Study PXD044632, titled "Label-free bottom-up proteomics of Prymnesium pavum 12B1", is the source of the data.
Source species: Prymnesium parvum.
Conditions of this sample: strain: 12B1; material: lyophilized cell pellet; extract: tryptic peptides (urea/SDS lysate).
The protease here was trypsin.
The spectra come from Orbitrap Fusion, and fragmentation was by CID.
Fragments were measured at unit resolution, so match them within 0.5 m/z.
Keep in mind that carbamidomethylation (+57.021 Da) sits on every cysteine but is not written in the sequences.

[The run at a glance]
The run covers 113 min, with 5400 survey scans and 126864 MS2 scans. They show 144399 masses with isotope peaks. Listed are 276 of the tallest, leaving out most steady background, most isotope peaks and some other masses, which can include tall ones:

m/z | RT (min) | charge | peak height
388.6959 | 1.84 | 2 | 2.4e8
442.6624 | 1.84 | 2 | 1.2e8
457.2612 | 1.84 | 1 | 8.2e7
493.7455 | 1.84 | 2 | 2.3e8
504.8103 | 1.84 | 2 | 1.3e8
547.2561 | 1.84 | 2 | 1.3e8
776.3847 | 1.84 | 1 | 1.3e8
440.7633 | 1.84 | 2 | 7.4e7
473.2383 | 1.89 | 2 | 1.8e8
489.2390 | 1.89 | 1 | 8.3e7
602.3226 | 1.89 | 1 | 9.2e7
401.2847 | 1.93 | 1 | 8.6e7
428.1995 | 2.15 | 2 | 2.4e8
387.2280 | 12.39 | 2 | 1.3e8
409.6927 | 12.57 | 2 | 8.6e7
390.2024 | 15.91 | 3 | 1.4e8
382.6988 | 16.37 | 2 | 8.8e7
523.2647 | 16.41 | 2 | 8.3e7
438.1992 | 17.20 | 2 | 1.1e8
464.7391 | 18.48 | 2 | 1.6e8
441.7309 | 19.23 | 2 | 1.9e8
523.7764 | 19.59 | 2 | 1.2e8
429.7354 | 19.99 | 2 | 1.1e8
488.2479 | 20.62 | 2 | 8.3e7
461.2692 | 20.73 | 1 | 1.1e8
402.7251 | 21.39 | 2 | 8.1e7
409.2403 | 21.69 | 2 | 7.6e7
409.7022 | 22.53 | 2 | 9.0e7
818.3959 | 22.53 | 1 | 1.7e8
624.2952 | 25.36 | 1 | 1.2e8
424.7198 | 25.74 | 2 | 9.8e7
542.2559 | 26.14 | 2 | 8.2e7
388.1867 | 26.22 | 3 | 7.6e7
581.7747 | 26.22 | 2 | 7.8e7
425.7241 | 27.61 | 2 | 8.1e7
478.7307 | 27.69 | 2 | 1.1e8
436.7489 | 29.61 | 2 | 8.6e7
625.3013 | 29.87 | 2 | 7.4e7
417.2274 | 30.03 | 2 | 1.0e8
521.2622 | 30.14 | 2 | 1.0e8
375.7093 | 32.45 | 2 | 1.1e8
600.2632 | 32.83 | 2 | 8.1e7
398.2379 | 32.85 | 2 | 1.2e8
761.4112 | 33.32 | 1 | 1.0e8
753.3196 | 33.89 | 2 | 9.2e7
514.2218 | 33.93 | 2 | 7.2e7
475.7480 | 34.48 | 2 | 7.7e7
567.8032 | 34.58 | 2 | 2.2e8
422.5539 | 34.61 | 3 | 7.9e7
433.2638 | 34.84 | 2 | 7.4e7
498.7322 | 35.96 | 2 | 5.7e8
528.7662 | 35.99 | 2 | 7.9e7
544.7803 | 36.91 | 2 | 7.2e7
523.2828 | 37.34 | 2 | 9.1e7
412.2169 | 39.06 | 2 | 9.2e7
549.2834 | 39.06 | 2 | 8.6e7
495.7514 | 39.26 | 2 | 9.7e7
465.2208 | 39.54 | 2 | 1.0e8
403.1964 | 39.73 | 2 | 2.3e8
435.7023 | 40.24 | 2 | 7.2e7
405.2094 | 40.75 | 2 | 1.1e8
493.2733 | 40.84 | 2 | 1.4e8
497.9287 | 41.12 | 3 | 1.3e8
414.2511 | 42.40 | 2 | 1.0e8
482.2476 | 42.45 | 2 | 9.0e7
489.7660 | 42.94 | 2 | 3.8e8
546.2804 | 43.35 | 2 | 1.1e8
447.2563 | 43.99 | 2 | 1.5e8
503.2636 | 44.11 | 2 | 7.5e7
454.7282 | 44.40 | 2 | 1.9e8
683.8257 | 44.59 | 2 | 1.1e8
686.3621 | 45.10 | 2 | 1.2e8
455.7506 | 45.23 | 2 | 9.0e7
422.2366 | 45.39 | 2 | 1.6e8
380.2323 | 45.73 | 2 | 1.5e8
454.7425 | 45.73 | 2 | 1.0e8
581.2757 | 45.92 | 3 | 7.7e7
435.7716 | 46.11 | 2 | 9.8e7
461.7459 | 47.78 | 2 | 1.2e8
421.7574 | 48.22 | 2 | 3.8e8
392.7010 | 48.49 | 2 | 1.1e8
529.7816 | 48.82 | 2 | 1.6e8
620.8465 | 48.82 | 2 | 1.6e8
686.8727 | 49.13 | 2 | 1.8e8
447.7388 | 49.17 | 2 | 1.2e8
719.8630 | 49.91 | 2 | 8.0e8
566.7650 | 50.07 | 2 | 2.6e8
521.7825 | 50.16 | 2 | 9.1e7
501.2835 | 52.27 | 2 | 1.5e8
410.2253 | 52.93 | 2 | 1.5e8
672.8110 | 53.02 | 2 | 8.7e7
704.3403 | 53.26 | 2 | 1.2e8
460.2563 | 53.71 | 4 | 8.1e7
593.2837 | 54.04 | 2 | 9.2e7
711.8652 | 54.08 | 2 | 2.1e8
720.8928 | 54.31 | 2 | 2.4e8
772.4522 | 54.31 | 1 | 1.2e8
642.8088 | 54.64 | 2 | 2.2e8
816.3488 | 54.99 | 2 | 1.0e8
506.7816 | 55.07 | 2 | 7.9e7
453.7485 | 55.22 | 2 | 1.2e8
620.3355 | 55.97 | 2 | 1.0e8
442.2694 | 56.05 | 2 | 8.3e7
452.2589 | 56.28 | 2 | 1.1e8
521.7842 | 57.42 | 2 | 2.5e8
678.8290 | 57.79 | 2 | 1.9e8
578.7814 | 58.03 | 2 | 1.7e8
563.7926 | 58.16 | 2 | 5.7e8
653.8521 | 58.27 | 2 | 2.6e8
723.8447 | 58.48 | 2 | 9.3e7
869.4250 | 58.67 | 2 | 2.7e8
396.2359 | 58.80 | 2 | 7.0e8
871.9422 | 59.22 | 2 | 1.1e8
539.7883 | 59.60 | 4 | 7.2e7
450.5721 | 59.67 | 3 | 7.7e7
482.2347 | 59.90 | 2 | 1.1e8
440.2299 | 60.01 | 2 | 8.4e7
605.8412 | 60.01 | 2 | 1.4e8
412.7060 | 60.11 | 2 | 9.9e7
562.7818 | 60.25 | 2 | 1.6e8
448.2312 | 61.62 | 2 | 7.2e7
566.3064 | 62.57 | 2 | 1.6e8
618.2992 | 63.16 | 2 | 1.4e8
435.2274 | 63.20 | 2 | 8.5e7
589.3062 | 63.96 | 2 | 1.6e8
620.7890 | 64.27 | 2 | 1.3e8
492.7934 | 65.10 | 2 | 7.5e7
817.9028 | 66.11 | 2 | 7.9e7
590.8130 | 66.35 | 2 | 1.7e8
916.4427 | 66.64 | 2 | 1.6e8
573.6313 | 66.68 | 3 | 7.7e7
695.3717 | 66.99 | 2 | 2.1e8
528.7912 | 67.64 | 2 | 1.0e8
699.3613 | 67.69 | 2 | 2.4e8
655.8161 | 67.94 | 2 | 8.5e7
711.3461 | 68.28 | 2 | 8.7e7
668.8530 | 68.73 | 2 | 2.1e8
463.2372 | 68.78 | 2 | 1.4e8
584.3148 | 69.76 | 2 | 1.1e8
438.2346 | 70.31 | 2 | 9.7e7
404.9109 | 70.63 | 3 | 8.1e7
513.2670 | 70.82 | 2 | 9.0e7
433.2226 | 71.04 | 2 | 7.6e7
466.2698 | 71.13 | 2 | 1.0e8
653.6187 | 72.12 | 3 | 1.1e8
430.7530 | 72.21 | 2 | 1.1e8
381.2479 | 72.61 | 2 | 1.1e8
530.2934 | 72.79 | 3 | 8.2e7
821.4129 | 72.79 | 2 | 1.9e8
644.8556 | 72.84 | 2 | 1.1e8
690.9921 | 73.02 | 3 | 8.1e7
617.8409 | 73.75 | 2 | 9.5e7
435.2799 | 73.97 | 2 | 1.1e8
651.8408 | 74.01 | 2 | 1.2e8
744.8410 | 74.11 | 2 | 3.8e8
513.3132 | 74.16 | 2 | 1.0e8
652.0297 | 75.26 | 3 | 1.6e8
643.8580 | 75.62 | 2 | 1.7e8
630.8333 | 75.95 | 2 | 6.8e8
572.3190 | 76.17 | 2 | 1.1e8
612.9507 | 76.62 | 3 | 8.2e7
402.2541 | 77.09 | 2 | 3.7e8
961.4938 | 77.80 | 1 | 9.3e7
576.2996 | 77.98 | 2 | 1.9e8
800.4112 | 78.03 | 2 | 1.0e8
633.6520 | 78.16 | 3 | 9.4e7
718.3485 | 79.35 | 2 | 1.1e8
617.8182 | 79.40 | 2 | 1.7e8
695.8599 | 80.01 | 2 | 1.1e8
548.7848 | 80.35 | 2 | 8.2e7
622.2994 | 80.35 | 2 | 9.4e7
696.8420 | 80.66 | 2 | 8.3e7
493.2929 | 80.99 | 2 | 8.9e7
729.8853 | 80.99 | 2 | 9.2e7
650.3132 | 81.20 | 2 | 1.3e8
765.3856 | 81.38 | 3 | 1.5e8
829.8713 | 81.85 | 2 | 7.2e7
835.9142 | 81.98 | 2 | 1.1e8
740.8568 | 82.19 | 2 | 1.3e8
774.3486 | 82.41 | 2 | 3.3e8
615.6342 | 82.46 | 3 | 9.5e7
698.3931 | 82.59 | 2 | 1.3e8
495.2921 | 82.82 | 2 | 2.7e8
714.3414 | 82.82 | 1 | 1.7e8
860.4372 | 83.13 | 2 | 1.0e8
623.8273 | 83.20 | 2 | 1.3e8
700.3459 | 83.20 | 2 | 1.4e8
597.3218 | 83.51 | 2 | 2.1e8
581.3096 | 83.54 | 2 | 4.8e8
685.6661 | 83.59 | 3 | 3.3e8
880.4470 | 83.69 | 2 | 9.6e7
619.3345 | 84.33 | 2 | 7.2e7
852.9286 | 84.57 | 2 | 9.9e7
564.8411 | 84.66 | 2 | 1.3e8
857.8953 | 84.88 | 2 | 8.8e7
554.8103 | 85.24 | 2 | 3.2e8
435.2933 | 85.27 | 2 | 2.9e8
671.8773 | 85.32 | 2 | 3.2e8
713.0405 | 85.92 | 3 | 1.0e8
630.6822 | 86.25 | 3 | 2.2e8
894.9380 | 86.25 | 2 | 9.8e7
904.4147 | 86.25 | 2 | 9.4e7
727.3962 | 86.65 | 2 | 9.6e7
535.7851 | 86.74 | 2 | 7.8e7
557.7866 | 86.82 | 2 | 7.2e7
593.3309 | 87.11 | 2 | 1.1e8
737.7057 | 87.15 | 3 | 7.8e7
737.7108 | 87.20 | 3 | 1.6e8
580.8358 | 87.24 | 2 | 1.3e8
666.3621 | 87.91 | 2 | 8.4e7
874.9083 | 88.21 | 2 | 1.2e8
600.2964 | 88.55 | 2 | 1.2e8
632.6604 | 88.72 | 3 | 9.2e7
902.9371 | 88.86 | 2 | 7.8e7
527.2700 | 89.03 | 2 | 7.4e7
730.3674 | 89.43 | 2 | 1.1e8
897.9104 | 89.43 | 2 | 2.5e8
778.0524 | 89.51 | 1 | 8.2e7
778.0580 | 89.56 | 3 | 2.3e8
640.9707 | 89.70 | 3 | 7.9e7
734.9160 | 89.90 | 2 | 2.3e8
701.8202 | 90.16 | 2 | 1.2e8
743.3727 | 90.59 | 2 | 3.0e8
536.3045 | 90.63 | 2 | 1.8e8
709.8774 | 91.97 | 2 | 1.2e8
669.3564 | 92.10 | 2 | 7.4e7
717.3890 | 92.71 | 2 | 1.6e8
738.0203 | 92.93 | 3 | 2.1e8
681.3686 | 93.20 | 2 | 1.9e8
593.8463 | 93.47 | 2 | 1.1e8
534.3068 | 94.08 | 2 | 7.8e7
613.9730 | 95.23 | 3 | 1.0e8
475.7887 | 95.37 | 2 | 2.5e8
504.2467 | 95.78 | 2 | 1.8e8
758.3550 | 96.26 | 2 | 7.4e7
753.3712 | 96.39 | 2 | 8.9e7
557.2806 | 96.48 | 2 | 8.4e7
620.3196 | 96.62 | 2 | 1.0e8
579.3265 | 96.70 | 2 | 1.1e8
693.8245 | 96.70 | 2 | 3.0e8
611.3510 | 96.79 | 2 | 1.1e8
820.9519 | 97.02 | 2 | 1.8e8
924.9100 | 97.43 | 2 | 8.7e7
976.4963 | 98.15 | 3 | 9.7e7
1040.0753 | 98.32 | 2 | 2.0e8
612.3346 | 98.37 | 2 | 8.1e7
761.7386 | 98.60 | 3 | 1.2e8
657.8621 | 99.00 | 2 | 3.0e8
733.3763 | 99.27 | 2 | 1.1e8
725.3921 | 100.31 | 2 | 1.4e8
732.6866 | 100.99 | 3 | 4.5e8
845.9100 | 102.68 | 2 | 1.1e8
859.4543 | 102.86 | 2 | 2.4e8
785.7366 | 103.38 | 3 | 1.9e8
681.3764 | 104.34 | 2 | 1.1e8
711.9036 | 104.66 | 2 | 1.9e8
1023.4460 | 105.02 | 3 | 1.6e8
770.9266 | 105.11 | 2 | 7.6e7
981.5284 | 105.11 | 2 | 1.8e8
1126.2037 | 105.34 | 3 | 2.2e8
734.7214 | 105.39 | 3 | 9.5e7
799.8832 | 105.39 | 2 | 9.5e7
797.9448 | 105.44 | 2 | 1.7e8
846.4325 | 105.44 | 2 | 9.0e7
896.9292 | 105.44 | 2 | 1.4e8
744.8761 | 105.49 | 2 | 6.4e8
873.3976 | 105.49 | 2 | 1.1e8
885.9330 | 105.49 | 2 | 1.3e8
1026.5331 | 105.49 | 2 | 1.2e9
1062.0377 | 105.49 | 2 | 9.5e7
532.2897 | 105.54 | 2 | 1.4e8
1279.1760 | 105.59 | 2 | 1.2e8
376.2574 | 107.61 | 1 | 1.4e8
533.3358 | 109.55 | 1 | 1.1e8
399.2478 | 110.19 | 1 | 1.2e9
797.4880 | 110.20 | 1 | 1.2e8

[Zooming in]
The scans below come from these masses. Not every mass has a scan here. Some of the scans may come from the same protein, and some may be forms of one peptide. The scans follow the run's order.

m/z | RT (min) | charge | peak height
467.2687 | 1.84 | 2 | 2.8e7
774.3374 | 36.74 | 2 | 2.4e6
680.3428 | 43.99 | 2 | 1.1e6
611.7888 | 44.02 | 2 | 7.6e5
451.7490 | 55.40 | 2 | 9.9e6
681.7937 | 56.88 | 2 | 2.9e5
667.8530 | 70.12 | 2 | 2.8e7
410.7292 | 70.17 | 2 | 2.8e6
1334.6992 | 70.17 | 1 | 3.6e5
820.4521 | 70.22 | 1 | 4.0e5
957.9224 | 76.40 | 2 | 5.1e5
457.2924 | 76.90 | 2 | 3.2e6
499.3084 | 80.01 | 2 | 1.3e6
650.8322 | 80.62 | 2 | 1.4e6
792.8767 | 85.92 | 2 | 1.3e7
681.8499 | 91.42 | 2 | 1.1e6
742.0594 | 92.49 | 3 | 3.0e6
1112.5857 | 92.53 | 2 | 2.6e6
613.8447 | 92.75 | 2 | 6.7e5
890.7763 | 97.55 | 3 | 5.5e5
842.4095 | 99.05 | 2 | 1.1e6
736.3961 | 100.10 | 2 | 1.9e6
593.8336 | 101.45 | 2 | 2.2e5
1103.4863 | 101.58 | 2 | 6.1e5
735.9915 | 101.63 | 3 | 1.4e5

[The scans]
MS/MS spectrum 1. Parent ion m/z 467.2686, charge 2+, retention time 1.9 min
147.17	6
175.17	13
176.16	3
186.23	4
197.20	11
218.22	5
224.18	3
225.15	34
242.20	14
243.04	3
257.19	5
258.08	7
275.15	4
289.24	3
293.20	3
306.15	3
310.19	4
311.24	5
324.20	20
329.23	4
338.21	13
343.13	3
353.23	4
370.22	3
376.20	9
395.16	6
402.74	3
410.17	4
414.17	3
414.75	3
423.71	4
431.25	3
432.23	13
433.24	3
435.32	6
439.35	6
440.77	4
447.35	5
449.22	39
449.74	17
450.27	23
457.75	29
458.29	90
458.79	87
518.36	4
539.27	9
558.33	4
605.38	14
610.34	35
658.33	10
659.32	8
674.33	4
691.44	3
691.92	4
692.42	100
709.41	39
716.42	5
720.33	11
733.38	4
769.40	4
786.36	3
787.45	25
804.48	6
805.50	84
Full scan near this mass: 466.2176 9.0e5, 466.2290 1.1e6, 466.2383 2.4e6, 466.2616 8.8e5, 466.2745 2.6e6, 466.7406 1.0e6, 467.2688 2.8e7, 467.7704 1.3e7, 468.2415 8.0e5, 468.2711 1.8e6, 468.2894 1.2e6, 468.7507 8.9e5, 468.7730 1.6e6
Fragment ions: y8 692.42 | parent-H2O^2+ 458.29 | y9 805.50 | b2-NH3 225.15 | b9 787.45 | b2 242.20 | y7 605.38 | y4 376.20 | y1 147.17 | y5 447.35 | b3-H2O 311.24 | y2 218.22 | b8 716.42 | b3 329.23 | y8-H2O 674.33 | y6 518.36 | b6 558.33 | b9-H2O 769.40 | y3 289.24
Candidates, best first:
* KLSSAASAAK [99%]
Protein: Malate dehydrogenase (AB1Y20_012876, A0AB34IM00)

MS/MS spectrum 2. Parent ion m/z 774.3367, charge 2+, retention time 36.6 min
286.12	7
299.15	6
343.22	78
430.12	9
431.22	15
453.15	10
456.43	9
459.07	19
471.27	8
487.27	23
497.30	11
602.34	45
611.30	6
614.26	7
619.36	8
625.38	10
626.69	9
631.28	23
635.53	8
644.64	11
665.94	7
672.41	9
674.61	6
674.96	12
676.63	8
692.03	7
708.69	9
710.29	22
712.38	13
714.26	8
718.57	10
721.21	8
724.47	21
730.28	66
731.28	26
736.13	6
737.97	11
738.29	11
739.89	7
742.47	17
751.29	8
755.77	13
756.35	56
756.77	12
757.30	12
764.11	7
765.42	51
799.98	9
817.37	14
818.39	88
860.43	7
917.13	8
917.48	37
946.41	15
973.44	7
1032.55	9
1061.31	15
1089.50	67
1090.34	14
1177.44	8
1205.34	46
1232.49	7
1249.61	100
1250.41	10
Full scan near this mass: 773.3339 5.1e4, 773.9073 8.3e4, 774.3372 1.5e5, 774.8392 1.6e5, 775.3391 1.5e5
Fragment ions: y12 1249.61 | y8 818.39 | y3 343.22 | y11 1089.50 | b8 730.28 | parent-H2O^2+ 765.42 | b13 1205.34 | y6 602.34 | y9 917.48 | y5 487.27 | b7 631.28 | y14^2+ 710.29 | b10 946.41 | a5 431.22 | b11 1061.31 | b9 817.37 | y11 13C 1090.34 | b8-H2O 712.38 | y13^2+ 674.96 | y12 13C 1250.41 | y12^2+ 625.38 | y10 1032.55 | y4 430.12 | a13 1177.44 | y7-NH3 714.26 | y13-H2O^2+ 665.94 | y12-NH3 1232.49 | b7-NH3 614.26 | b4 299.15
Candidates, best first:
* GAAVCGDVSEDGSPAR [99%]
Protein: Profilin (AB1Y20_006417, A0AB34ICQ2)

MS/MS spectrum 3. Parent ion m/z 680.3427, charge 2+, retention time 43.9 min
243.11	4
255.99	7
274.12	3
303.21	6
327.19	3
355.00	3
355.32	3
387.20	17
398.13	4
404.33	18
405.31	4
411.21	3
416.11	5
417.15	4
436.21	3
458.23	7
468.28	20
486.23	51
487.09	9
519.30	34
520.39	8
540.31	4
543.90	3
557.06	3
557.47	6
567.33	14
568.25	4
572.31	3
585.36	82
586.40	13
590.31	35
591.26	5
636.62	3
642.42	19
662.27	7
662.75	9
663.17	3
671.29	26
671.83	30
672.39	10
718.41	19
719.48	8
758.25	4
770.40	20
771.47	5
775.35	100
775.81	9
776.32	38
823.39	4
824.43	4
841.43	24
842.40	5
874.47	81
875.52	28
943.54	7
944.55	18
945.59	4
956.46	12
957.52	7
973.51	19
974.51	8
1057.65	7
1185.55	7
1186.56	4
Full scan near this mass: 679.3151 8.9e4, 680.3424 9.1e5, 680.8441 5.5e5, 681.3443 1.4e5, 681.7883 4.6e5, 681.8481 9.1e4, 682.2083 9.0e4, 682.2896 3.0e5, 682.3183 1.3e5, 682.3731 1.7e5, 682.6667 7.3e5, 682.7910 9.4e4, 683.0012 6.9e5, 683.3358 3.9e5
Fragment ions: y7 775.35 | b6 585.36 | y8 874.47 | b5 486.23 | y5 590.31 | y4 519.30 | y8 13C 875.52 | parent-H2O^2+ 671.29 | b9 841.43 | b8 770.40 | b5-H2O 468.28 | b7 642.42 | y6 718.41 | y9 973.51 | y3 404.33 | b4 387.20 | b6-H2O 567.33 | b6 13C 586.40 | b10 956.46 | b5 13C 487.09 | y9 13C 974.51 | y6 13C 719.48 | y4 13C 520.39 | a5 458.23 | b10 13C 957.52 | b12 1185.55 | b11 1057.65 | y2 303.21 | b8 13C 771.47 | y5 13C 591.26 | b9 13C 842.40 | b9-H2O 823.39 | b6-H2O 13C 568.25 | b12 13C 1186.56 | y3 13C 405.31 | b3 274.12 | y5-H2O 572.31 | y10^2+ 543.90
Candidates, best first:
* GSELVVGQADTQR [99%]
Protein: Biogenesis of lysosome-related organelles complex 1 subunit 1 (AB1Y20_014995, A0AB34JZG7)

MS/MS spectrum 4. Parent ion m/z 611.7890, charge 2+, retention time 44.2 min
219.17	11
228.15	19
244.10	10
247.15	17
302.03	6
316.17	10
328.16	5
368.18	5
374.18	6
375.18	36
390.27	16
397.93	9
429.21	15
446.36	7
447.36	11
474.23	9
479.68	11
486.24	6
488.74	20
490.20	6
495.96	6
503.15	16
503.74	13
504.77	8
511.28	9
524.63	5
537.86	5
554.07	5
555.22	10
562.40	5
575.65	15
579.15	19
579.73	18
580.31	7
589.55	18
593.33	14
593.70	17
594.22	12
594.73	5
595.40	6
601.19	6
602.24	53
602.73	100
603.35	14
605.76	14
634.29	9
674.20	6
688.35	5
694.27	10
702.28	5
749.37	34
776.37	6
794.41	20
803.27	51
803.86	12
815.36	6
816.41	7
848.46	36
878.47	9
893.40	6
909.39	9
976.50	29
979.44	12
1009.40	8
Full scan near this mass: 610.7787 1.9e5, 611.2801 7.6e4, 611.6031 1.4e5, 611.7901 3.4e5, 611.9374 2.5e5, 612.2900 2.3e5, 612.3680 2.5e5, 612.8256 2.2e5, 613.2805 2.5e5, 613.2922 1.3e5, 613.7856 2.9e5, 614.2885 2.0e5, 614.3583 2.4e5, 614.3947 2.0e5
Fragment ions: parent-H2O^2+ 602.73 | b3 or y6^2+ 375.18 | y7 848.46 | y6 749.37 | y8 976.50 | y8^2+ 488.74 | b2 247.15 | b8 979.44 | a2 219.17 | y2 244.10 | y5 634.29 | y4 or b4 474.23 | a4 446.36
Candidates, best first:
* FVQVDCTEPK [99%]
Protein: Thioredoxin domain-containing protein (AB1Y20_018118, A0AB34JR06)

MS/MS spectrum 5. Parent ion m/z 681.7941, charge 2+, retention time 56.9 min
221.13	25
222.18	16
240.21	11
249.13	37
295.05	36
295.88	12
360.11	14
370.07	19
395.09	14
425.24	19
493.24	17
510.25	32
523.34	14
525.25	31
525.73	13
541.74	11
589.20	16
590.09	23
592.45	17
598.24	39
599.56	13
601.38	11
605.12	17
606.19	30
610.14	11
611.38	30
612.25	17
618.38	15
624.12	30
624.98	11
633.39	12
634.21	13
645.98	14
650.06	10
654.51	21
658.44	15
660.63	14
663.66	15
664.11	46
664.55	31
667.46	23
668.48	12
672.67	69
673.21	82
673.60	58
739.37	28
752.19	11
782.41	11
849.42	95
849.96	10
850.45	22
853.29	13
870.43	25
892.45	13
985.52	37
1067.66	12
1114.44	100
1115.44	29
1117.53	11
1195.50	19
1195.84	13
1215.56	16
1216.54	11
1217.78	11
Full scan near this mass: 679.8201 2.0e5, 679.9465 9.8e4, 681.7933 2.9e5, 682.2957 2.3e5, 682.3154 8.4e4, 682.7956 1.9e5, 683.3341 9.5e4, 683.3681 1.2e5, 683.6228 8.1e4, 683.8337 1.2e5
Fragment ions: y9 1114.44 | parent-H2O^2+ 673.21 | b2 249.13 | y8 985.52 | y4 510.25 | b5-H2O 606.19 | y5 611.38 | b5 624.12 | y9 13C 1115.44 | y6 739.37 | y7 870.43 | a2 221.13 | b4 493.24 | y10 1215.56 | b3-H2O 360.11 | b7 853.29 | b5 13C 624.98 | b6 752.19
Candidates, best first:
* FTEDMQTYAEK [99%]
Protein: EF-hand domain-containing protein (AB1Y20_018524, A0AB34JRN8)

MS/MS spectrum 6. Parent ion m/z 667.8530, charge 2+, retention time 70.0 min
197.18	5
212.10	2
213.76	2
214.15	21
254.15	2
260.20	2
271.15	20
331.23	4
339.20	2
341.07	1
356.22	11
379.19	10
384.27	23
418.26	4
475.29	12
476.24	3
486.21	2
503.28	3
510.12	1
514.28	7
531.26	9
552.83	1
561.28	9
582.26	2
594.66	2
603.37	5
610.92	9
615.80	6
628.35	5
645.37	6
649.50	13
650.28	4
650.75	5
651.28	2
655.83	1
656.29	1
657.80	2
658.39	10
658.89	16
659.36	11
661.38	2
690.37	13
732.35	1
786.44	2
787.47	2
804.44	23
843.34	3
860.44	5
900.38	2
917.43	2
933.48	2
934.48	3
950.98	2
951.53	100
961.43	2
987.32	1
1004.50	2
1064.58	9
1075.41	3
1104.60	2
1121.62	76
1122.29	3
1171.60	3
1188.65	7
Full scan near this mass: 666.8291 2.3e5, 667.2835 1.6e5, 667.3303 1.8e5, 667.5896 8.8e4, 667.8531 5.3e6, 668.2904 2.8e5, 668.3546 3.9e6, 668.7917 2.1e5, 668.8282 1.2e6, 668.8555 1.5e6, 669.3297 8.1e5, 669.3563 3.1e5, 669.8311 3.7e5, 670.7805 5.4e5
Fragment ions: y9 951.53 | y11 1121.62 | b4 384.27 | y8 804.44 | b2 214.15 | b3 271.15 | parent-H2O^2+ 658.89 | y7 690.37 | y5 475.29 | a4 356.22 | y10 1064.58 | y11^2+ 561.28 | b5 531.26 | y12^2+ 610.92 | b12 1188.65 | b5-NH3 514.28 | b6 645.37 | b6-NH3 628.35 | y6 603.37 | b2-NH3 197.18 | b8 860.44 | y4 418.26 | y3 331.23 | y9-NH3 934.48 | a5 503.28 | b8-NH3 843.34 | b12-NH3 1171.60 | b11 1075.41 | b10 1004.50 | y2 260.20 | y8-H2O 786.44 | y11-NH3 1104.60 | b3-NH3 254.15 | b9 917.43 | y9-H2O 933.48 | b7 732.35
Candidates, best first:
* NVGIFNSQGSALK [99%]
Protein: Malate dehydrogenase (AB1Y20_012876, A0AB34IM00)

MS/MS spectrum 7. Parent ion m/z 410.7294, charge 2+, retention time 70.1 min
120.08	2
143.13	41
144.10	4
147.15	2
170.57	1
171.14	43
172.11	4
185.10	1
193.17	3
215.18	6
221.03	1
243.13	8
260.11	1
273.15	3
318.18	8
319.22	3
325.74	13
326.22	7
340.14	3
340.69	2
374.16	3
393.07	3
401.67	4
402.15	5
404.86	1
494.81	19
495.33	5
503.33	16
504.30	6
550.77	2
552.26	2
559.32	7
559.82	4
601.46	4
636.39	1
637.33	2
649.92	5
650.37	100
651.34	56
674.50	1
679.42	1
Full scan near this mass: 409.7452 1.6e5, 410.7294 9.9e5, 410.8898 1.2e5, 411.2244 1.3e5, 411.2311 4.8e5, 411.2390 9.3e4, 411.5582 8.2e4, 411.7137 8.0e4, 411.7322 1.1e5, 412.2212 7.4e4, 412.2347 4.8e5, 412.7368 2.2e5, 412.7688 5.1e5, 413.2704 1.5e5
Fragment ions: y5 650.37 | y5 13C 651.34 | b2 171.14 | a2 143.13 | y4 503.33 | y5^2+ 325.74 | b3 318.18 | y4 13C 504.30 | y3 374.16 | immonium F 120.08 | y1 147.15
Candidates, best first:
* GLFENLK [98%]
Protein: Peptidyl-prolyl cis-trans isomerase (AB1Y20_008354, A0AB34ITC5)

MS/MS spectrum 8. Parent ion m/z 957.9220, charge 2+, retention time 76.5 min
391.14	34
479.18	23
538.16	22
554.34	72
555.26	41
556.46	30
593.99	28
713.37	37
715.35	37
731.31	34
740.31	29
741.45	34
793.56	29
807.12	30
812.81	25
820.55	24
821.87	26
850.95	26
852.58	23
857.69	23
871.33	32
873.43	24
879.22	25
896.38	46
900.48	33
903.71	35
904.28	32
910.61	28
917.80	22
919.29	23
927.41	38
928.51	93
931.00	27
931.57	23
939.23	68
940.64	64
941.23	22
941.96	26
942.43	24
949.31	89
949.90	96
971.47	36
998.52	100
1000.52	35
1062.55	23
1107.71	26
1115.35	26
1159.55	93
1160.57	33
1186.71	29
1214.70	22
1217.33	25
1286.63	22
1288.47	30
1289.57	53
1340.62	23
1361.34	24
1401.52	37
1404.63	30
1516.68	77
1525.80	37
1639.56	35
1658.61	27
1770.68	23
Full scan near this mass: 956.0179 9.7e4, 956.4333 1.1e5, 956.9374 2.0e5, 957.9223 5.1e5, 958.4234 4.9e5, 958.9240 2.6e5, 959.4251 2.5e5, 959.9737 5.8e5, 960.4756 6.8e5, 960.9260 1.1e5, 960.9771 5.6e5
Fragment ions: y9 998.52 | parent-H2O^2+ 949.31 | y4 554.34 | y8 927.41 | y12 1401.52 | y3 391.14 | b7-NH3 740.31 | b13 1361.34 | y15-H2O^2+ 820.55
Candidates, best first:
* AWAANNECATNSAYMLK [90%]
Protein: Thioredoxin domain-containing protein (AB1Y20_018118, A0AB34JR06)

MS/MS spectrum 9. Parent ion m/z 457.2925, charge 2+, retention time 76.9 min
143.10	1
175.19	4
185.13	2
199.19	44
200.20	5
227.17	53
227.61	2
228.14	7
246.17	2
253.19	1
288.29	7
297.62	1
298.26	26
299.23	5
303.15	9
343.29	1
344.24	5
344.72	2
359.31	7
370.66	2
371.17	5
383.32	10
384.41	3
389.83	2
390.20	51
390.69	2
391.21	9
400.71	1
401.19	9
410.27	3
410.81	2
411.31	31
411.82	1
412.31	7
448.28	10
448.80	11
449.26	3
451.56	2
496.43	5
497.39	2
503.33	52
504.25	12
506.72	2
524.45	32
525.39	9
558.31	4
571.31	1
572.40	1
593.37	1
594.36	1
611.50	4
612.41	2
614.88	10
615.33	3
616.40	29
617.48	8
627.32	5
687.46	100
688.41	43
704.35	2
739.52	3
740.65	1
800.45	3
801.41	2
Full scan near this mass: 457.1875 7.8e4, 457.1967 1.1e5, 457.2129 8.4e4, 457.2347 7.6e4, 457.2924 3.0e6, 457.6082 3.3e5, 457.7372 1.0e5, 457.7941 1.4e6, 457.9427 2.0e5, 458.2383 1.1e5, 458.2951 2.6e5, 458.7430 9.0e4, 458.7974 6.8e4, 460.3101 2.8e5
Fragment ions: y6 687.46 | b2 227.17 | y4 503.33 | y3 390.20 | a2 199.19 | y6 13C 688.41 | b5 524.45 | b4 411.31 | y5 616.40 | b3 298.26 | y4 13C 504.25 | parent-H2O^2+ 448.28 | a4 383.32 | y2 303.15 | y7^2+ 401.19 | b5 13C 525.39 | y5 13C 617.48 | y6^2+ 344.24 | a5 496.43 | y1 175.19 | b6 611.50 | y7 800.45 | b7 739.52 | b7 13C 740.65
Candidates, best first:
* LLALLSQR [99%]
Protein: Profilin (AB1Y20_006417, A0AB34ICQ2)

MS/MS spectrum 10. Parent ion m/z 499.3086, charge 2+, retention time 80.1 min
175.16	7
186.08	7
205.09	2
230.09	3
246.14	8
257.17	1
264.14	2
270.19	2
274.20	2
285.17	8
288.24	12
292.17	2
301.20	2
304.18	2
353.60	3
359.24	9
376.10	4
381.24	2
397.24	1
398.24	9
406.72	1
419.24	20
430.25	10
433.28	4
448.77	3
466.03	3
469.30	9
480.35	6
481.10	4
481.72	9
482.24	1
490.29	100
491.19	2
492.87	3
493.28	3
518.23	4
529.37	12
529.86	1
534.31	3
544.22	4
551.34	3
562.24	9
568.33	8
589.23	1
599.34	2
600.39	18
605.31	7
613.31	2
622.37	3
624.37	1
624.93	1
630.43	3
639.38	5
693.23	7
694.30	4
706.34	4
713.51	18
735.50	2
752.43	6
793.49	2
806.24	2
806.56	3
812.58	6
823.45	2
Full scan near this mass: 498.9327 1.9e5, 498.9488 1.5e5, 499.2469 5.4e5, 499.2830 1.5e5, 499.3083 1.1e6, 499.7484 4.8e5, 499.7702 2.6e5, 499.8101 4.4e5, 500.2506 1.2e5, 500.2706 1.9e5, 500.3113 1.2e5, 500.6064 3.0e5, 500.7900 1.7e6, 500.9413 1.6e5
Fragment ions: parent-H2O^2+ 490.29 | y6 600.39 | y7 713.51 | y5 529.37 | y4 430.25 | b4 398.24 | b5 469.30 | y3 359.24 | y2 246.14 | b3 285.17 | b6 568.33 | b2 186.08 | y1 175.16 | b8 752.43 | y8 812.58 | b7 639.38 | b6-NH3 551.34 | b7-NH3 622.37 | b9-NH3 806.56 | b8-NH3 735.50
Candidates, best first:
* ANVLAVALAR [99%]
Protein: Biogenesis of lysosome-related organelles complex 1 subunit 1 (AB1Y20_014995, A0AB34JZG7)

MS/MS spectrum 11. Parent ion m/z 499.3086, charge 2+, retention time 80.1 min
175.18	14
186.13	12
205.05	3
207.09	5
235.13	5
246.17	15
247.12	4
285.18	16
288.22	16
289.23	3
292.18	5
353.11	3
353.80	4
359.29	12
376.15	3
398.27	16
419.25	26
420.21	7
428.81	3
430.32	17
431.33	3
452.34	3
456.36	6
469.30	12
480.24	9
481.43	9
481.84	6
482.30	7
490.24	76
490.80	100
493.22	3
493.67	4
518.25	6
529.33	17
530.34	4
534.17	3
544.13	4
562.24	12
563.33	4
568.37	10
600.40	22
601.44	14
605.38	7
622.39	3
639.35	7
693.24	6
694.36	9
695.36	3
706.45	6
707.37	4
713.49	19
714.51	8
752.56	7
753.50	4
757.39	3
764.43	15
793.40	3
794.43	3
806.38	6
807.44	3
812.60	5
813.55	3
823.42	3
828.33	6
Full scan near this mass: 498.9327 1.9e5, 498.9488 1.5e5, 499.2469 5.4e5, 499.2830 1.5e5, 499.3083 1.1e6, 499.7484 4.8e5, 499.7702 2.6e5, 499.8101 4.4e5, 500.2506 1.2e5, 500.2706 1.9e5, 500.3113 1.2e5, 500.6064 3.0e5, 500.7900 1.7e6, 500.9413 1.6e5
Same precursor as scan 10 and at about the same time. The peaks in common include scan 10's y1, y2, y3, y4, y5, y6, y7 and y8.
Fragment ions: parent-H2O^2+ 490.80 | y6 600.40 | y7 713.49 | y5 529.33 | y4 430.32 | b4 398.27 | b3 285.18 | y2 246.17 | y1 175.18 | y3 359.29 | b2 186.13 | b5 469.30 | b6 568.37 | y7 13C 714.51 | b8 752.56 | b7 639.35 | y8 812.60 | y5 13C 530.34 | b8 13C 753.50 | y8 13C 813.55 | b7-NH3 622.39 | b5-NH3 452.34 | y4 13C 431.33
Candidates, best first:
* ANVLAVALAR [99%]
Protein: Biogenesis of lysosome-related organelles complex 1 subunit 1 (AB1Y20_014995, A0AB34JZG7)

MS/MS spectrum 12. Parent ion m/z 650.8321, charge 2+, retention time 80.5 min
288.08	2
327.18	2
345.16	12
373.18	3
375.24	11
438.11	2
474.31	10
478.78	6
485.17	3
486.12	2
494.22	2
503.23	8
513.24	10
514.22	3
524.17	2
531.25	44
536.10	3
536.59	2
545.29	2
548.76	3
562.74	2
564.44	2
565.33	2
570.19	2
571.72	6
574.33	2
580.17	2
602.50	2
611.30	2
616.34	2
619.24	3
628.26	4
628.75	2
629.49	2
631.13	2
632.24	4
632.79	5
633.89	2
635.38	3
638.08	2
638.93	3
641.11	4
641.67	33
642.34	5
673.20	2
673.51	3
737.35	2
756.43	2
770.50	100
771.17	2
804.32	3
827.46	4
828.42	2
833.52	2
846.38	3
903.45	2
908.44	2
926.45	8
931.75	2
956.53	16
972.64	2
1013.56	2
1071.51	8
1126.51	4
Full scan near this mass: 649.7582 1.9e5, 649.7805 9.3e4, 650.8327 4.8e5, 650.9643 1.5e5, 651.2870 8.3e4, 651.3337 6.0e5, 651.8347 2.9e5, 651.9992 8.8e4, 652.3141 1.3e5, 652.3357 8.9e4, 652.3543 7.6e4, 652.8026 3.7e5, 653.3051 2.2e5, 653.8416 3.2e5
Fragment ions: y7 770.50 | b5 531.25 | parent-H2O^2+ 641.67 | y8 956.53 | b4 345.16 | y3 375.24 | b5-H2O 513.24 | y4 474.31 | b9 926.45 | a5 503.23 | y9 1071.51 | y8^2+ 478.78 | b8 827.46 | b6 628.26 | b11 1126.51 | y6 673.51 | b4-H2O 327.18 | b8 13C 828.42 | b10 1013.56 | b9-H2O 908.44
Candidates, best first:
* SAADWPAQVSLR [99%]
Protein: Profilin (AB1Y20_006417, A0AB34ICQ2)

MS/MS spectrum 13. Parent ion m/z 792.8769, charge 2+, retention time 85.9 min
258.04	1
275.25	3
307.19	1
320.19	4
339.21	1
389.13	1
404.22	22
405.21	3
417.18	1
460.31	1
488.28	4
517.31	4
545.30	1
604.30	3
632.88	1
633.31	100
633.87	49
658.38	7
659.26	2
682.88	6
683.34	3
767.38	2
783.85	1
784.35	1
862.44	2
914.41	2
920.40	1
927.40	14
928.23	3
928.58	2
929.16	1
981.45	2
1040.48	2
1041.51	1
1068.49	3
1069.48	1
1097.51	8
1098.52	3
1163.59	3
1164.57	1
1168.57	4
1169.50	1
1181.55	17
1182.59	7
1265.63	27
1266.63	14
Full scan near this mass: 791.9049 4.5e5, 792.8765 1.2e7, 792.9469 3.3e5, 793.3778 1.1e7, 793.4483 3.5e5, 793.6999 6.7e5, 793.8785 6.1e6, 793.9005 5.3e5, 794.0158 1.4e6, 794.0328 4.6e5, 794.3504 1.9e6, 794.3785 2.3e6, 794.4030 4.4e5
Fragment ions: y11^2+ 633.31 | y11 1265.63 | y3 404.22 | b11 1181.55 | y11 13C 1266.63 | y7 927.40 | y9 1097.51 | b11 13C 1182.59 | b7 658.38 | y12^2+ 682.88 | y10 1168.57 | b5 488.28 | b3 320.19 | y5 604.30 | b11-H2O 1163.59 | b10 1068.49 | y9 13C 1098.52 | y3 13C 405.21 | y7 13C 928.23 | y6 767.38 | b7 13C 659.26 | b9 981.45 | y2 307.19 | b10 13C 1069.48 | y10 13C 1169.50 | b4 417.18 | b6 545.30
Candidates, best first:
* YGVPAGICYSLPCK [99%]
Protein: Malate dehydrogenase (AB1Y20_012876, A0AB34IM00)

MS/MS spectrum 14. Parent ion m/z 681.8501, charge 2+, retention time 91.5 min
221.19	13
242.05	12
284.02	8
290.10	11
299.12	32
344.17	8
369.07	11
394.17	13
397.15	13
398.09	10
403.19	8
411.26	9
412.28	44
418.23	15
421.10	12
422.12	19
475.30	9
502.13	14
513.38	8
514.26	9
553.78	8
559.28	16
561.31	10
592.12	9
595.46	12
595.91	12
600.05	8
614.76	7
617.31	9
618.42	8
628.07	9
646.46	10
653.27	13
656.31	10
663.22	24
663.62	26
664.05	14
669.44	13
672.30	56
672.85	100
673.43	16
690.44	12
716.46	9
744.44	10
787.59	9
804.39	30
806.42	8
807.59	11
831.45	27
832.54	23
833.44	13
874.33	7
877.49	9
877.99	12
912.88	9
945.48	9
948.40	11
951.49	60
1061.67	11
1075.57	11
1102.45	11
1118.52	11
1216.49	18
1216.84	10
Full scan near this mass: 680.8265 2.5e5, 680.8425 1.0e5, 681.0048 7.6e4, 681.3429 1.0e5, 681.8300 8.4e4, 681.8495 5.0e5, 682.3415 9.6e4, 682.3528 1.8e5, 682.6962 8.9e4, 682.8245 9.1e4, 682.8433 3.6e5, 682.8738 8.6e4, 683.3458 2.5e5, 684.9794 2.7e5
Against scan 6, this peptide measures about 27.99 Da heavier. Recurring here: scan 6's y4, y5, y7, y8, y9 and y11^2+. Shifted by that mass: that scan's b2 to 242.05, b3 to 299.12, b4 to 412.28, b5 to 559.28, b9 to 945.48.
Fragment ions: parent-H2O^2+ 672.85 | y9 951.49 | b4 412.28 | b3 299.12 | y8 804.39 | b12 1216.49 | b5 559.28 | y4 418.23 | b4-H2O 394.17 | y7 690.44 | b2 242.05 | y11^2+ 561.31 | b6-NH3 656.31 | y5 475.30 | b9 945.48 | y8^2+ 403.19
Candidates, best first:
* [Formyl]-NVGIFNSQGSALK [90%]
Protein: Malate dehydrogenase (AB1Y20_012876, A0AB34IM00)

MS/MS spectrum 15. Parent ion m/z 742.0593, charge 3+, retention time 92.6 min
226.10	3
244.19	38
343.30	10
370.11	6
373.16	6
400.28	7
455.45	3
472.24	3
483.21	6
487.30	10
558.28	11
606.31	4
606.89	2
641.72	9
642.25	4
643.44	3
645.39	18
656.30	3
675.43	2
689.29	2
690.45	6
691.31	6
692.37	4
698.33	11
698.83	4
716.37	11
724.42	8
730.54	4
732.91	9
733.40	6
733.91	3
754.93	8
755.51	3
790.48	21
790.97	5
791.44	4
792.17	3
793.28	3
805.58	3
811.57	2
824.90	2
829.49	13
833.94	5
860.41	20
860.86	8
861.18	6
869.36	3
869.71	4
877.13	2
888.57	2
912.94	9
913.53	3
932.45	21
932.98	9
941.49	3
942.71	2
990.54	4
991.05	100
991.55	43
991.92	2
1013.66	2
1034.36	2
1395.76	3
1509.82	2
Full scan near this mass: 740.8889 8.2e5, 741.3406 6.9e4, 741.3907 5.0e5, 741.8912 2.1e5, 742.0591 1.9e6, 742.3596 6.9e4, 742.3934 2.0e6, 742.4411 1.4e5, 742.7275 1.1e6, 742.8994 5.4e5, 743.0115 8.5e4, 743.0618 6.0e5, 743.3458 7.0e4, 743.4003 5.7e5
Fragment ions: b21^2+ 991.05 | y2 244.19 | b16^2+ 790.48 | b20-H2O^2+ 932.45 | b18-H2O^2+ 860.41 | y7 645.39 | y9 829.49 | b14^2+ or y8-H2O 698.33 | y6 558.28 | y8 716.37 | y5 487.30 | y3 343.30 | b13^2+ or y14-H2O^2+ 641.72 | b19^2+ 912.94 | b15^2+ 754.93 | y4 400.28 | b3 373.16 | b17^2+ 833.94 | b18^2+ 869.71 | b12^2+ 606.31 | b20^2+ 941.49 | b14 1395.76 | b4 472.24 | y11 1013.66 | y19^2+ 877.13
Candidates, best first:
* CLVVGNPANTNAAILASASGVPK [99%]
Protein: Malate dehydrogenase (AB1Y20_012876, A0AB34IM00)

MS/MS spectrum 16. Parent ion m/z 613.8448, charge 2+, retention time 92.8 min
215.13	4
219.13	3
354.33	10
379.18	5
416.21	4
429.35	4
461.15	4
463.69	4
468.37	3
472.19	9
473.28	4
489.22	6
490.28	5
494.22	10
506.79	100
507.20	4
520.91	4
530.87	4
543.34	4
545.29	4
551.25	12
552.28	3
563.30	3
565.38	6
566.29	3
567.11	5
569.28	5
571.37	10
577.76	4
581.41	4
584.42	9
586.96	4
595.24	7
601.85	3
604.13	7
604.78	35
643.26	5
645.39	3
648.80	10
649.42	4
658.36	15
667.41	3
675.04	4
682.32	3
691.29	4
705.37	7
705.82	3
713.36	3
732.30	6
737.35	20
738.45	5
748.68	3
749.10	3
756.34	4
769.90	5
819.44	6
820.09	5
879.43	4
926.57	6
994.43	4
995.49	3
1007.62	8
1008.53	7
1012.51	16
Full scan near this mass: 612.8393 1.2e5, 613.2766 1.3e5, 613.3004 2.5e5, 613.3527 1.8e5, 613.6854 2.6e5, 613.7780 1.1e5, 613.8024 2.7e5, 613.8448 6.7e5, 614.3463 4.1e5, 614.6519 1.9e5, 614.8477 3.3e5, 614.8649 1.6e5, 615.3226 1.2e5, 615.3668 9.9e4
Fragment ions: y9^2+ 506.79 | parent-H2O^2+ 604.78 | y9 1012.51 | y6 658.36 | b5-H2O 551.25 | b5 569.28 | b2 215.13 | y4 416.21 | y5 545.29 | b5-H2O 13C 552.28 | b6 682.32
Candidates, best first:
* LTPAWLEVAAR [90%]
Protein: Thioredoxin domain-containing protein (AB1Y20_018118, A0AB34JR06)

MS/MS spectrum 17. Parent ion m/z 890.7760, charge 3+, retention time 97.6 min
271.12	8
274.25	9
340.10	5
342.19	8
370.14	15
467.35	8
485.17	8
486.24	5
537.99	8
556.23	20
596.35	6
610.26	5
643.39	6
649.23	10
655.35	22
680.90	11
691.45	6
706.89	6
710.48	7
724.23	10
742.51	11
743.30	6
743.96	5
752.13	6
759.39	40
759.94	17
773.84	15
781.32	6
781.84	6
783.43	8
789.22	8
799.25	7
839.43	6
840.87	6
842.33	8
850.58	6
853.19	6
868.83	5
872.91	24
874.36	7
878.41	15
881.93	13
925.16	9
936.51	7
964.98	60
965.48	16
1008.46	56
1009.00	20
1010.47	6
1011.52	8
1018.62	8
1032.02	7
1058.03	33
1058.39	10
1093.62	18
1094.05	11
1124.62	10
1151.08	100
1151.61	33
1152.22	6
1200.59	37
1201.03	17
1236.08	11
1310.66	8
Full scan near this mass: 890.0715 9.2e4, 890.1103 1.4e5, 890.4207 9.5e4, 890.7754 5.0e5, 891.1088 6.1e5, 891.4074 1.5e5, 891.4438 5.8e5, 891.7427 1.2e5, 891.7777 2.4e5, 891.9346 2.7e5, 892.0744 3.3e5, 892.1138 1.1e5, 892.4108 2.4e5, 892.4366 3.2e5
Fragment ions: y21^2+ 1151.08 | y17^2+ 964.98 | y18^2+ 1008.46 | y6-H2O 759.39 | y22^2+ 1200.59 | y19^2+ 1058.03 | b8 655.35 | b7 556.23 | y20^2+ 1093.62 | y8 965.48 | y13^2+ 773.84 | y7 878.41 | b5 370.14 | y23^2+ 1236.08 | y12^2+ 680.90 | y5 649.23 | b13 1124.62 | y2 274.25 | a5 342.19 | b12 or b21^2+ 1011.52 | b4 271.12 | b6 485.17 | b14 1310.66 | y16^2+ 936.51 | b10 799.25 | b10-H2O 781.32
Candidates, best first:
* AGAAVDAVSGVIIWGNHSSTQYPDVR [99%]
Protein: Malate dehydrogenase (AB1Y20_012876, A0AB34IM00)

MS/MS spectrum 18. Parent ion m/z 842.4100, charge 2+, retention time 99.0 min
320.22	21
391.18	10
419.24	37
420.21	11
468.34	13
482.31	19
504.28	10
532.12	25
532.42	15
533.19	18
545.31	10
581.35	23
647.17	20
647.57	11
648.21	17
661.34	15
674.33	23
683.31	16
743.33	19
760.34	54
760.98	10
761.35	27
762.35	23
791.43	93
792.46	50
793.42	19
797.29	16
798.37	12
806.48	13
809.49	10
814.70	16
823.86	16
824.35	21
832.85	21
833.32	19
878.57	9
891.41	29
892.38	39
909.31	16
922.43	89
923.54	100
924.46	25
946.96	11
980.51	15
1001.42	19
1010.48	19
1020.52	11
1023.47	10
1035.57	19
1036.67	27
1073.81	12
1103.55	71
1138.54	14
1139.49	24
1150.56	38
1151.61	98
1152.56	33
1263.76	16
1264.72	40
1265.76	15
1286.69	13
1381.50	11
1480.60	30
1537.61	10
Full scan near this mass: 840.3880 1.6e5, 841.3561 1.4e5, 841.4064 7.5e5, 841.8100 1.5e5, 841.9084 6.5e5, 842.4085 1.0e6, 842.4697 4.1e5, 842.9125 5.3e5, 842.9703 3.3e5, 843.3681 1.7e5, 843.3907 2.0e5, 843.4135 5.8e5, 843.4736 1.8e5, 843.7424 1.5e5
Fragment ions: b8 922.43 | y8-NH3 892.38 | b13 1480.60 | y8-H2O 891.41 | y10 1139.49 | y7 762.35 | b6 674.33 | y9 1010.48 | parent-H2O^2+ 833.32 | y8 909.31 | y6 661.34 | b10 1138.54 | y11 1286.69 | b5 545.31 | b9 1023.47 | b14 1537.61
Candidates, best first:
* GVQLFETFTDDQVGK [99%]
Protein: Cyclic nucleotide-binding domain-containing protein (AB1Y20_013911, A0AB34II84)

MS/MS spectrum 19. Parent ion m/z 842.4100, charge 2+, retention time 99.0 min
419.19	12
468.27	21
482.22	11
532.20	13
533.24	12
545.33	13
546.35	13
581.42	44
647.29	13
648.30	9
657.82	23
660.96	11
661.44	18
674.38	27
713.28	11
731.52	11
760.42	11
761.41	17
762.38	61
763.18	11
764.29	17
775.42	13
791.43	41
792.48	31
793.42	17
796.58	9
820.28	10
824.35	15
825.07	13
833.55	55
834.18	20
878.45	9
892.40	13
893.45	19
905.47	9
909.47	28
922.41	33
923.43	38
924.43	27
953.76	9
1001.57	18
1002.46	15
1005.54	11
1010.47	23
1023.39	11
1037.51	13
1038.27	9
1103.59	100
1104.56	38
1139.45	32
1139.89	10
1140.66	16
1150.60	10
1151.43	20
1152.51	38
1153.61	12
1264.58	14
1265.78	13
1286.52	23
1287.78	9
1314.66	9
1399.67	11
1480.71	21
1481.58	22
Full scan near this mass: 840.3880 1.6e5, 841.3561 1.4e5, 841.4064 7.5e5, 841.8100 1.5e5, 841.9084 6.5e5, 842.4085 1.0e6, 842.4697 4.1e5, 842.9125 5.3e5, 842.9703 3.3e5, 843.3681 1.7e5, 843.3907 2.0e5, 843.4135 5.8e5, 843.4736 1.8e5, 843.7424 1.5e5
The same precursor as scan 18 and at about the same time. The peaks in common include that scan's b9, b13, y6, y7, y8, y9, y10 and y11.
Fragment ions: y7 762.38 | parent-H2O^2+ 833.55 | b8 922.41 | y10 1139.45 | y8 909.47 | b6 674.38 | y9 1010.47 | y11 1286.52 | b13 13C 1481.58 | b13 1480.71 | y6 661.44 | b7 775.42 | b5 545.33 | y8-NH3 892.40 | y7 13C 763.18 | b9 1023.39 | y12 1399.67 | b9-H2O 1005.54 | b8-NH3 905.47
Candidates, best first:
* GVQLFETFTDDQVGK [99%]
Protein: Cyclic nucleotide-binding domain-containing protein (AB1Y20_013911, A0AB34II84)

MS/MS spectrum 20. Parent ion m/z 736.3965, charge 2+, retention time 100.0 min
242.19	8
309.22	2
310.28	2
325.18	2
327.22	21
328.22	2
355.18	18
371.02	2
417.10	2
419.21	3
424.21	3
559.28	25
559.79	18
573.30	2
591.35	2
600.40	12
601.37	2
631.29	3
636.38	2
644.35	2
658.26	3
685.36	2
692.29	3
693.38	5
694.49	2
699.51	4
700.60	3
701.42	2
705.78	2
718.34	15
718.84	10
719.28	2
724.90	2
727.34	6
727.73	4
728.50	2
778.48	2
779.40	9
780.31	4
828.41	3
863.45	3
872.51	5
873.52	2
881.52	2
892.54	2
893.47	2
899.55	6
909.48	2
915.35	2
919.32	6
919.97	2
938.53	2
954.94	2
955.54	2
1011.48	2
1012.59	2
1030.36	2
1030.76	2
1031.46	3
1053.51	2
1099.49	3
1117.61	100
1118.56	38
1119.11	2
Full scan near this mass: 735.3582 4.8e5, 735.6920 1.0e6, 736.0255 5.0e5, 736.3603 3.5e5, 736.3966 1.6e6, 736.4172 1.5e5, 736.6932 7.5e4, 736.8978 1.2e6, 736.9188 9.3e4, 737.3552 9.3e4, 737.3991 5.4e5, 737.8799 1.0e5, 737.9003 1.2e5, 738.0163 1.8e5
Fragment ions: b4-H2O 355.18 | y6 600.40 | y9 899.55 | b9 872.51 | y7 699.51 | y8 828.41 | y10 1012.59 | b6 573.30 | b7 644.35 | y6 13C 601.37 | b9 13C 873.52
Candidates, best first:
* APGFSLAEVPSLAGR [90%]
Protein: Protochlorophyllide reductase (AB1Y20_022119, A0AB34JHW5)

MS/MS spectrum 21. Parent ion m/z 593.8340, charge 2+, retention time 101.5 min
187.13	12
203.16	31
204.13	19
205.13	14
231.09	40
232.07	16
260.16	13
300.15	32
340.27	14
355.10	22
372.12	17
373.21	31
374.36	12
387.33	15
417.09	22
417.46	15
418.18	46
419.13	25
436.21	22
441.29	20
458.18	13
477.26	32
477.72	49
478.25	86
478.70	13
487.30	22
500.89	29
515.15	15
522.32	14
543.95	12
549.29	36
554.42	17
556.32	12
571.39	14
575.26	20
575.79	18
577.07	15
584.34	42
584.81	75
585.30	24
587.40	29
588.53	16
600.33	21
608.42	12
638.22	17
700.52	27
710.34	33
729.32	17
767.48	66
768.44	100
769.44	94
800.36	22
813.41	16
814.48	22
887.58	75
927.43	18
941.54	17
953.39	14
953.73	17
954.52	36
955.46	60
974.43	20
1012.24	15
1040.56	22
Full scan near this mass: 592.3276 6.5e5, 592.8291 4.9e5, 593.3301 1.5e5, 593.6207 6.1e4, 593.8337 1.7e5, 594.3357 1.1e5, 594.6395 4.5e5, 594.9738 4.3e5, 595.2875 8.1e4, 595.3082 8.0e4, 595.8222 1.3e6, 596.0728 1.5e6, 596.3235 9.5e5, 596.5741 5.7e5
Fragment ions: y8 887.58 | parent-H2O^2+ 584.81 | b3 300.15 | y3 373.21 | y9^2+ 500.89 | b6 587.40 | b7 700.52 | b8 814.48 | b10 1040.56 | y7 800.36 | y4 487.30 | y5 600.33 | b9 927.43 | y6 729.32 | b4 387.33 | y2 260.16 | b5 458.18 | b2 187.13
Candidates, best first:
* DALSAELNLIK [99%]
Protein: Biogenesis of lysosome-related organelles complex 1 subunit 1 (AB1Y20_014995, A0AB34JZG7)

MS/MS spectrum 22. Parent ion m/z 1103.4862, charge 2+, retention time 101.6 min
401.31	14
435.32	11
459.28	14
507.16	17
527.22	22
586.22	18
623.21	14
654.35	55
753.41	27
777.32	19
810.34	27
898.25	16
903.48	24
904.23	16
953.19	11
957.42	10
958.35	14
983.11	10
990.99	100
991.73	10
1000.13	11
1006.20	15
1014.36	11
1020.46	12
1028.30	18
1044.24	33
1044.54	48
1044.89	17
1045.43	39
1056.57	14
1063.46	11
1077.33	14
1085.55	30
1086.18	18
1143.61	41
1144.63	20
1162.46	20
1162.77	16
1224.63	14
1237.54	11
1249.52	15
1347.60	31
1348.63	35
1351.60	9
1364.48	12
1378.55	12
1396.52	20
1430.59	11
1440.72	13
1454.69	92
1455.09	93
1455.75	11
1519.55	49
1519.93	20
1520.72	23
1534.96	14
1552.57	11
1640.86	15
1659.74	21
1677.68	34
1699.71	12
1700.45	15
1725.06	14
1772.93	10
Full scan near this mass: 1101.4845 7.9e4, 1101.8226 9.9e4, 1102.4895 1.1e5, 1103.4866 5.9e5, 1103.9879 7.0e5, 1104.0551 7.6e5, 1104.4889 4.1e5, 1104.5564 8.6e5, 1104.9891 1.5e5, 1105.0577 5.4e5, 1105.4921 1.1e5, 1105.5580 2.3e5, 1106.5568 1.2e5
Fragment ions: y6 654.35 | y15 1519.55 | y10 1044.54 | y11 1143.61 | y17 1677.68 | y13 1347.60 | y7 753.41 | y8 810.34 | y18^2+ 903.48 | y17-H2O 1659.74 | y11 13C 1144.63 | b13 1396.52 | b11 1162.46 | b5 586.22 | y5 507.16 | b9-H2O 898.25 | b12 1249.52 | b3 401.31 | b16 1699.71 | b13-H2O 1378.55 | y19^2+ 953.19 | b10 1063.46 | b15 1552.57 | y9 957.42
Candidates, best first:
* DWVQGTGDGFVSM[Oxidation]GVFTDGSK [99%]
Protein: Malate dehydrogenase (AB1Y20_012876, A0AB34IM00)

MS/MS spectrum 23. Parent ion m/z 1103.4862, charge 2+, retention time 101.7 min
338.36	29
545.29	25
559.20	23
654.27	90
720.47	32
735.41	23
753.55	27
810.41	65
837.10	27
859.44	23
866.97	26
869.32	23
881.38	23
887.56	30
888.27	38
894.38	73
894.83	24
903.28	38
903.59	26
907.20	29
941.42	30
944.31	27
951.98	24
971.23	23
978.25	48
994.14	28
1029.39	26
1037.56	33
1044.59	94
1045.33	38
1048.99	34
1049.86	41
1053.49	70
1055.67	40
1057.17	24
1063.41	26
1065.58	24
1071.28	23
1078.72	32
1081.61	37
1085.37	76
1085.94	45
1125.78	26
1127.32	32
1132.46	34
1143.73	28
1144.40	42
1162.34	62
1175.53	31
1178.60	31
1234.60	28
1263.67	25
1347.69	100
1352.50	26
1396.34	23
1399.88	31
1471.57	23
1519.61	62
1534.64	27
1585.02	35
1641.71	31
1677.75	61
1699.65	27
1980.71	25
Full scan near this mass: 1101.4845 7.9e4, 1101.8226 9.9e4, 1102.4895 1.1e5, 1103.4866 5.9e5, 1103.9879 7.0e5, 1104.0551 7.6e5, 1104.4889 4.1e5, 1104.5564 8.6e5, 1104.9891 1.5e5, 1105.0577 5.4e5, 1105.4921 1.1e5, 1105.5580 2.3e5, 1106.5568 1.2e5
Same precursor as scan 22 and at about the same time. Recurring here: scan 22's y7, y8, y10, y11, y13, y15, y17 and y18^2+.
Fragment ions: y13 1347.69 | y10 1044.59 | y6 654.27 | y8 810.41 | b11 1162.34 | y15 1519.61 | y17 1677.75 | y18^2+ 903.28 | y11 1143.73 | b16 1699.65 | b15-H2O 1534.64 | y7 753.55 | b10 1063.41 | y7-H2O 735.41 | b13 1396.34 | b8 859.44
Candidates, best first:
* DWVQGTGDGFVSM[Oxidation]GVFTDGSK [99%]
Protein: Malate dehydrogenase (AB1Y20_012876, A0AB34IM00)

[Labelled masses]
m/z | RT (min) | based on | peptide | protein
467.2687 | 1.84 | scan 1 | KLSSAASAAK | Malate dehydrogenase (A0AB34IM00)
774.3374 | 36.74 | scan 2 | GAAVCGDVSEDGSPAR | Profilin (A0AB34ICQ2)
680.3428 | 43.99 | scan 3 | GSELVVGQADTQR | Biogenesis of lysosome-related organelles complex 1 subunit 1 (A0AB34JZG7)
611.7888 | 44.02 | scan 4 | FVQVDCTEPK | Thioredoxin domain-containing protein (A0AB34JR06)
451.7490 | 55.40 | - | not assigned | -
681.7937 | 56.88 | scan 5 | FTEDMQTYAEK | EF-hand domain-containing protein (A0AB34JRN8)
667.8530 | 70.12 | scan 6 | NVGIFNSQGSALK | Malate dehydrogenase (A0AB34IM00)
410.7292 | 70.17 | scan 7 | GLFENLK | Peptidyl-prolyl cis-trans isomerase (A0AB34ITC5)
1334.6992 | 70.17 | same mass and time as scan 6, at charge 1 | NVGIFNSQGSALK | Malate dehydrogenase (A0AB34IM00)
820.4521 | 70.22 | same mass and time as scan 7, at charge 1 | GLFENLK | Peptidyl-prolyl cis-trans isomerase (A0AB34ITC5)
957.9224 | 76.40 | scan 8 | AWAANNECATNSAYMLK | Thioredoxin domain-containing protein (A0AB34JR06)
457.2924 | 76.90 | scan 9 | LLALLSQR | Profilin (A0AB34ICQ2)
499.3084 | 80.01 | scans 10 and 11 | ANVLAVALAR | Biogenesis of lysosome-related organelles complex 1 subunit 1 (A0AB34JZG7)
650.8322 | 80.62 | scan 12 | SAADWPAQVSLR | Profilin (A0AB34ICQ2)
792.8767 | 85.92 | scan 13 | YGVPAGICYSLPCK | Malate dehydrogenase (A0AB34IM00)
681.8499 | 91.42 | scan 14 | [Formyl]-NVGIFNSQGSALK | Malate dehydrogenase (A0AB34IM00)
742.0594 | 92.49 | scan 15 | CLVVGNPANTNAAILASASGVPK | Malate dehydrogenase (A0AB34IM00)
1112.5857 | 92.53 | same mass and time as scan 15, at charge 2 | CLVVGNPANTNAAILASASGVPK | Malate dehydrogenase (A0AB34IM00)
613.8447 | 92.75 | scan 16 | LTPAWLEVAAR | Thioredoxin domain-containing protein (A0AB34JR06)
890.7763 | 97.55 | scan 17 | AGAAVDAVSGVIIWGNHSSTQYPDVR | Malate dehydrogenase (A0AB34IM00)
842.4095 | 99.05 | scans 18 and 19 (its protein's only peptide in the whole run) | GVQLFETFTDDQVGK | Cyclic nucleotide-binding domain-containing protein (A0AB34II84) (rests on one peptide)
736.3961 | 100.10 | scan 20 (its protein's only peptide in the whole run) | APGFSLAEVPSLAGR | Protochlorophyllide reductase (A0AB34JHW5) (rests on one peptide)
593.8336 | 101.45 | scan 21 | DALSAELNLIK | Biogenesis of lysosome-related organelles complex 1 subunit 1 (A0AB34JZG7)
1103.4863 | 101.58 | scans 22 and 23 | DWVQGTGDGFVSM[Oxidation]GVFTDGSK | Malate dehydrogenase (A0AB34IM00)
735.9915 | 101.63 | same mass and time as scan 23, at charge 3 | DWVQGTGDGFVSM[Oxidation]GVFTDGSK | Malate dehydrogenase (A0AB34IM00)

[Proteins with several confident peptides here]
- Scans 1, 6, 13, 14, 15, 17, 22 and 23: 6 peptides of Malate dehydrogenase (AB1Y20_012876, A0AB34IM00). These scans cover residues 107-119, 127-149, 171-196, 234-243 and 251-285 of its 325 residues.
- Scans 2, 9 and 12: 3 peptides of Profilin (AB1Y20_006417, A0AB34ICQ2). These scans cover residues 33-44 and 97-120 of its 197 residues.
- Scans 3, 10, 11 and 21: 3 peptides of Biogenesis of lysosome-related organelles complex 1 subunit 1 (AB1Y20_014995, A0AB34JZG7). These scans cover residues 68-80, 134-144 and 153-162 of its 244 residues.
- Scans 4, 8 and 16: 3 peptides of Thioredoxin domain-containing protein (AB1Y20_018118, A0AB34JR06). These scans cover residues 214-230, 406-416 and 428-437 of its 809 residues.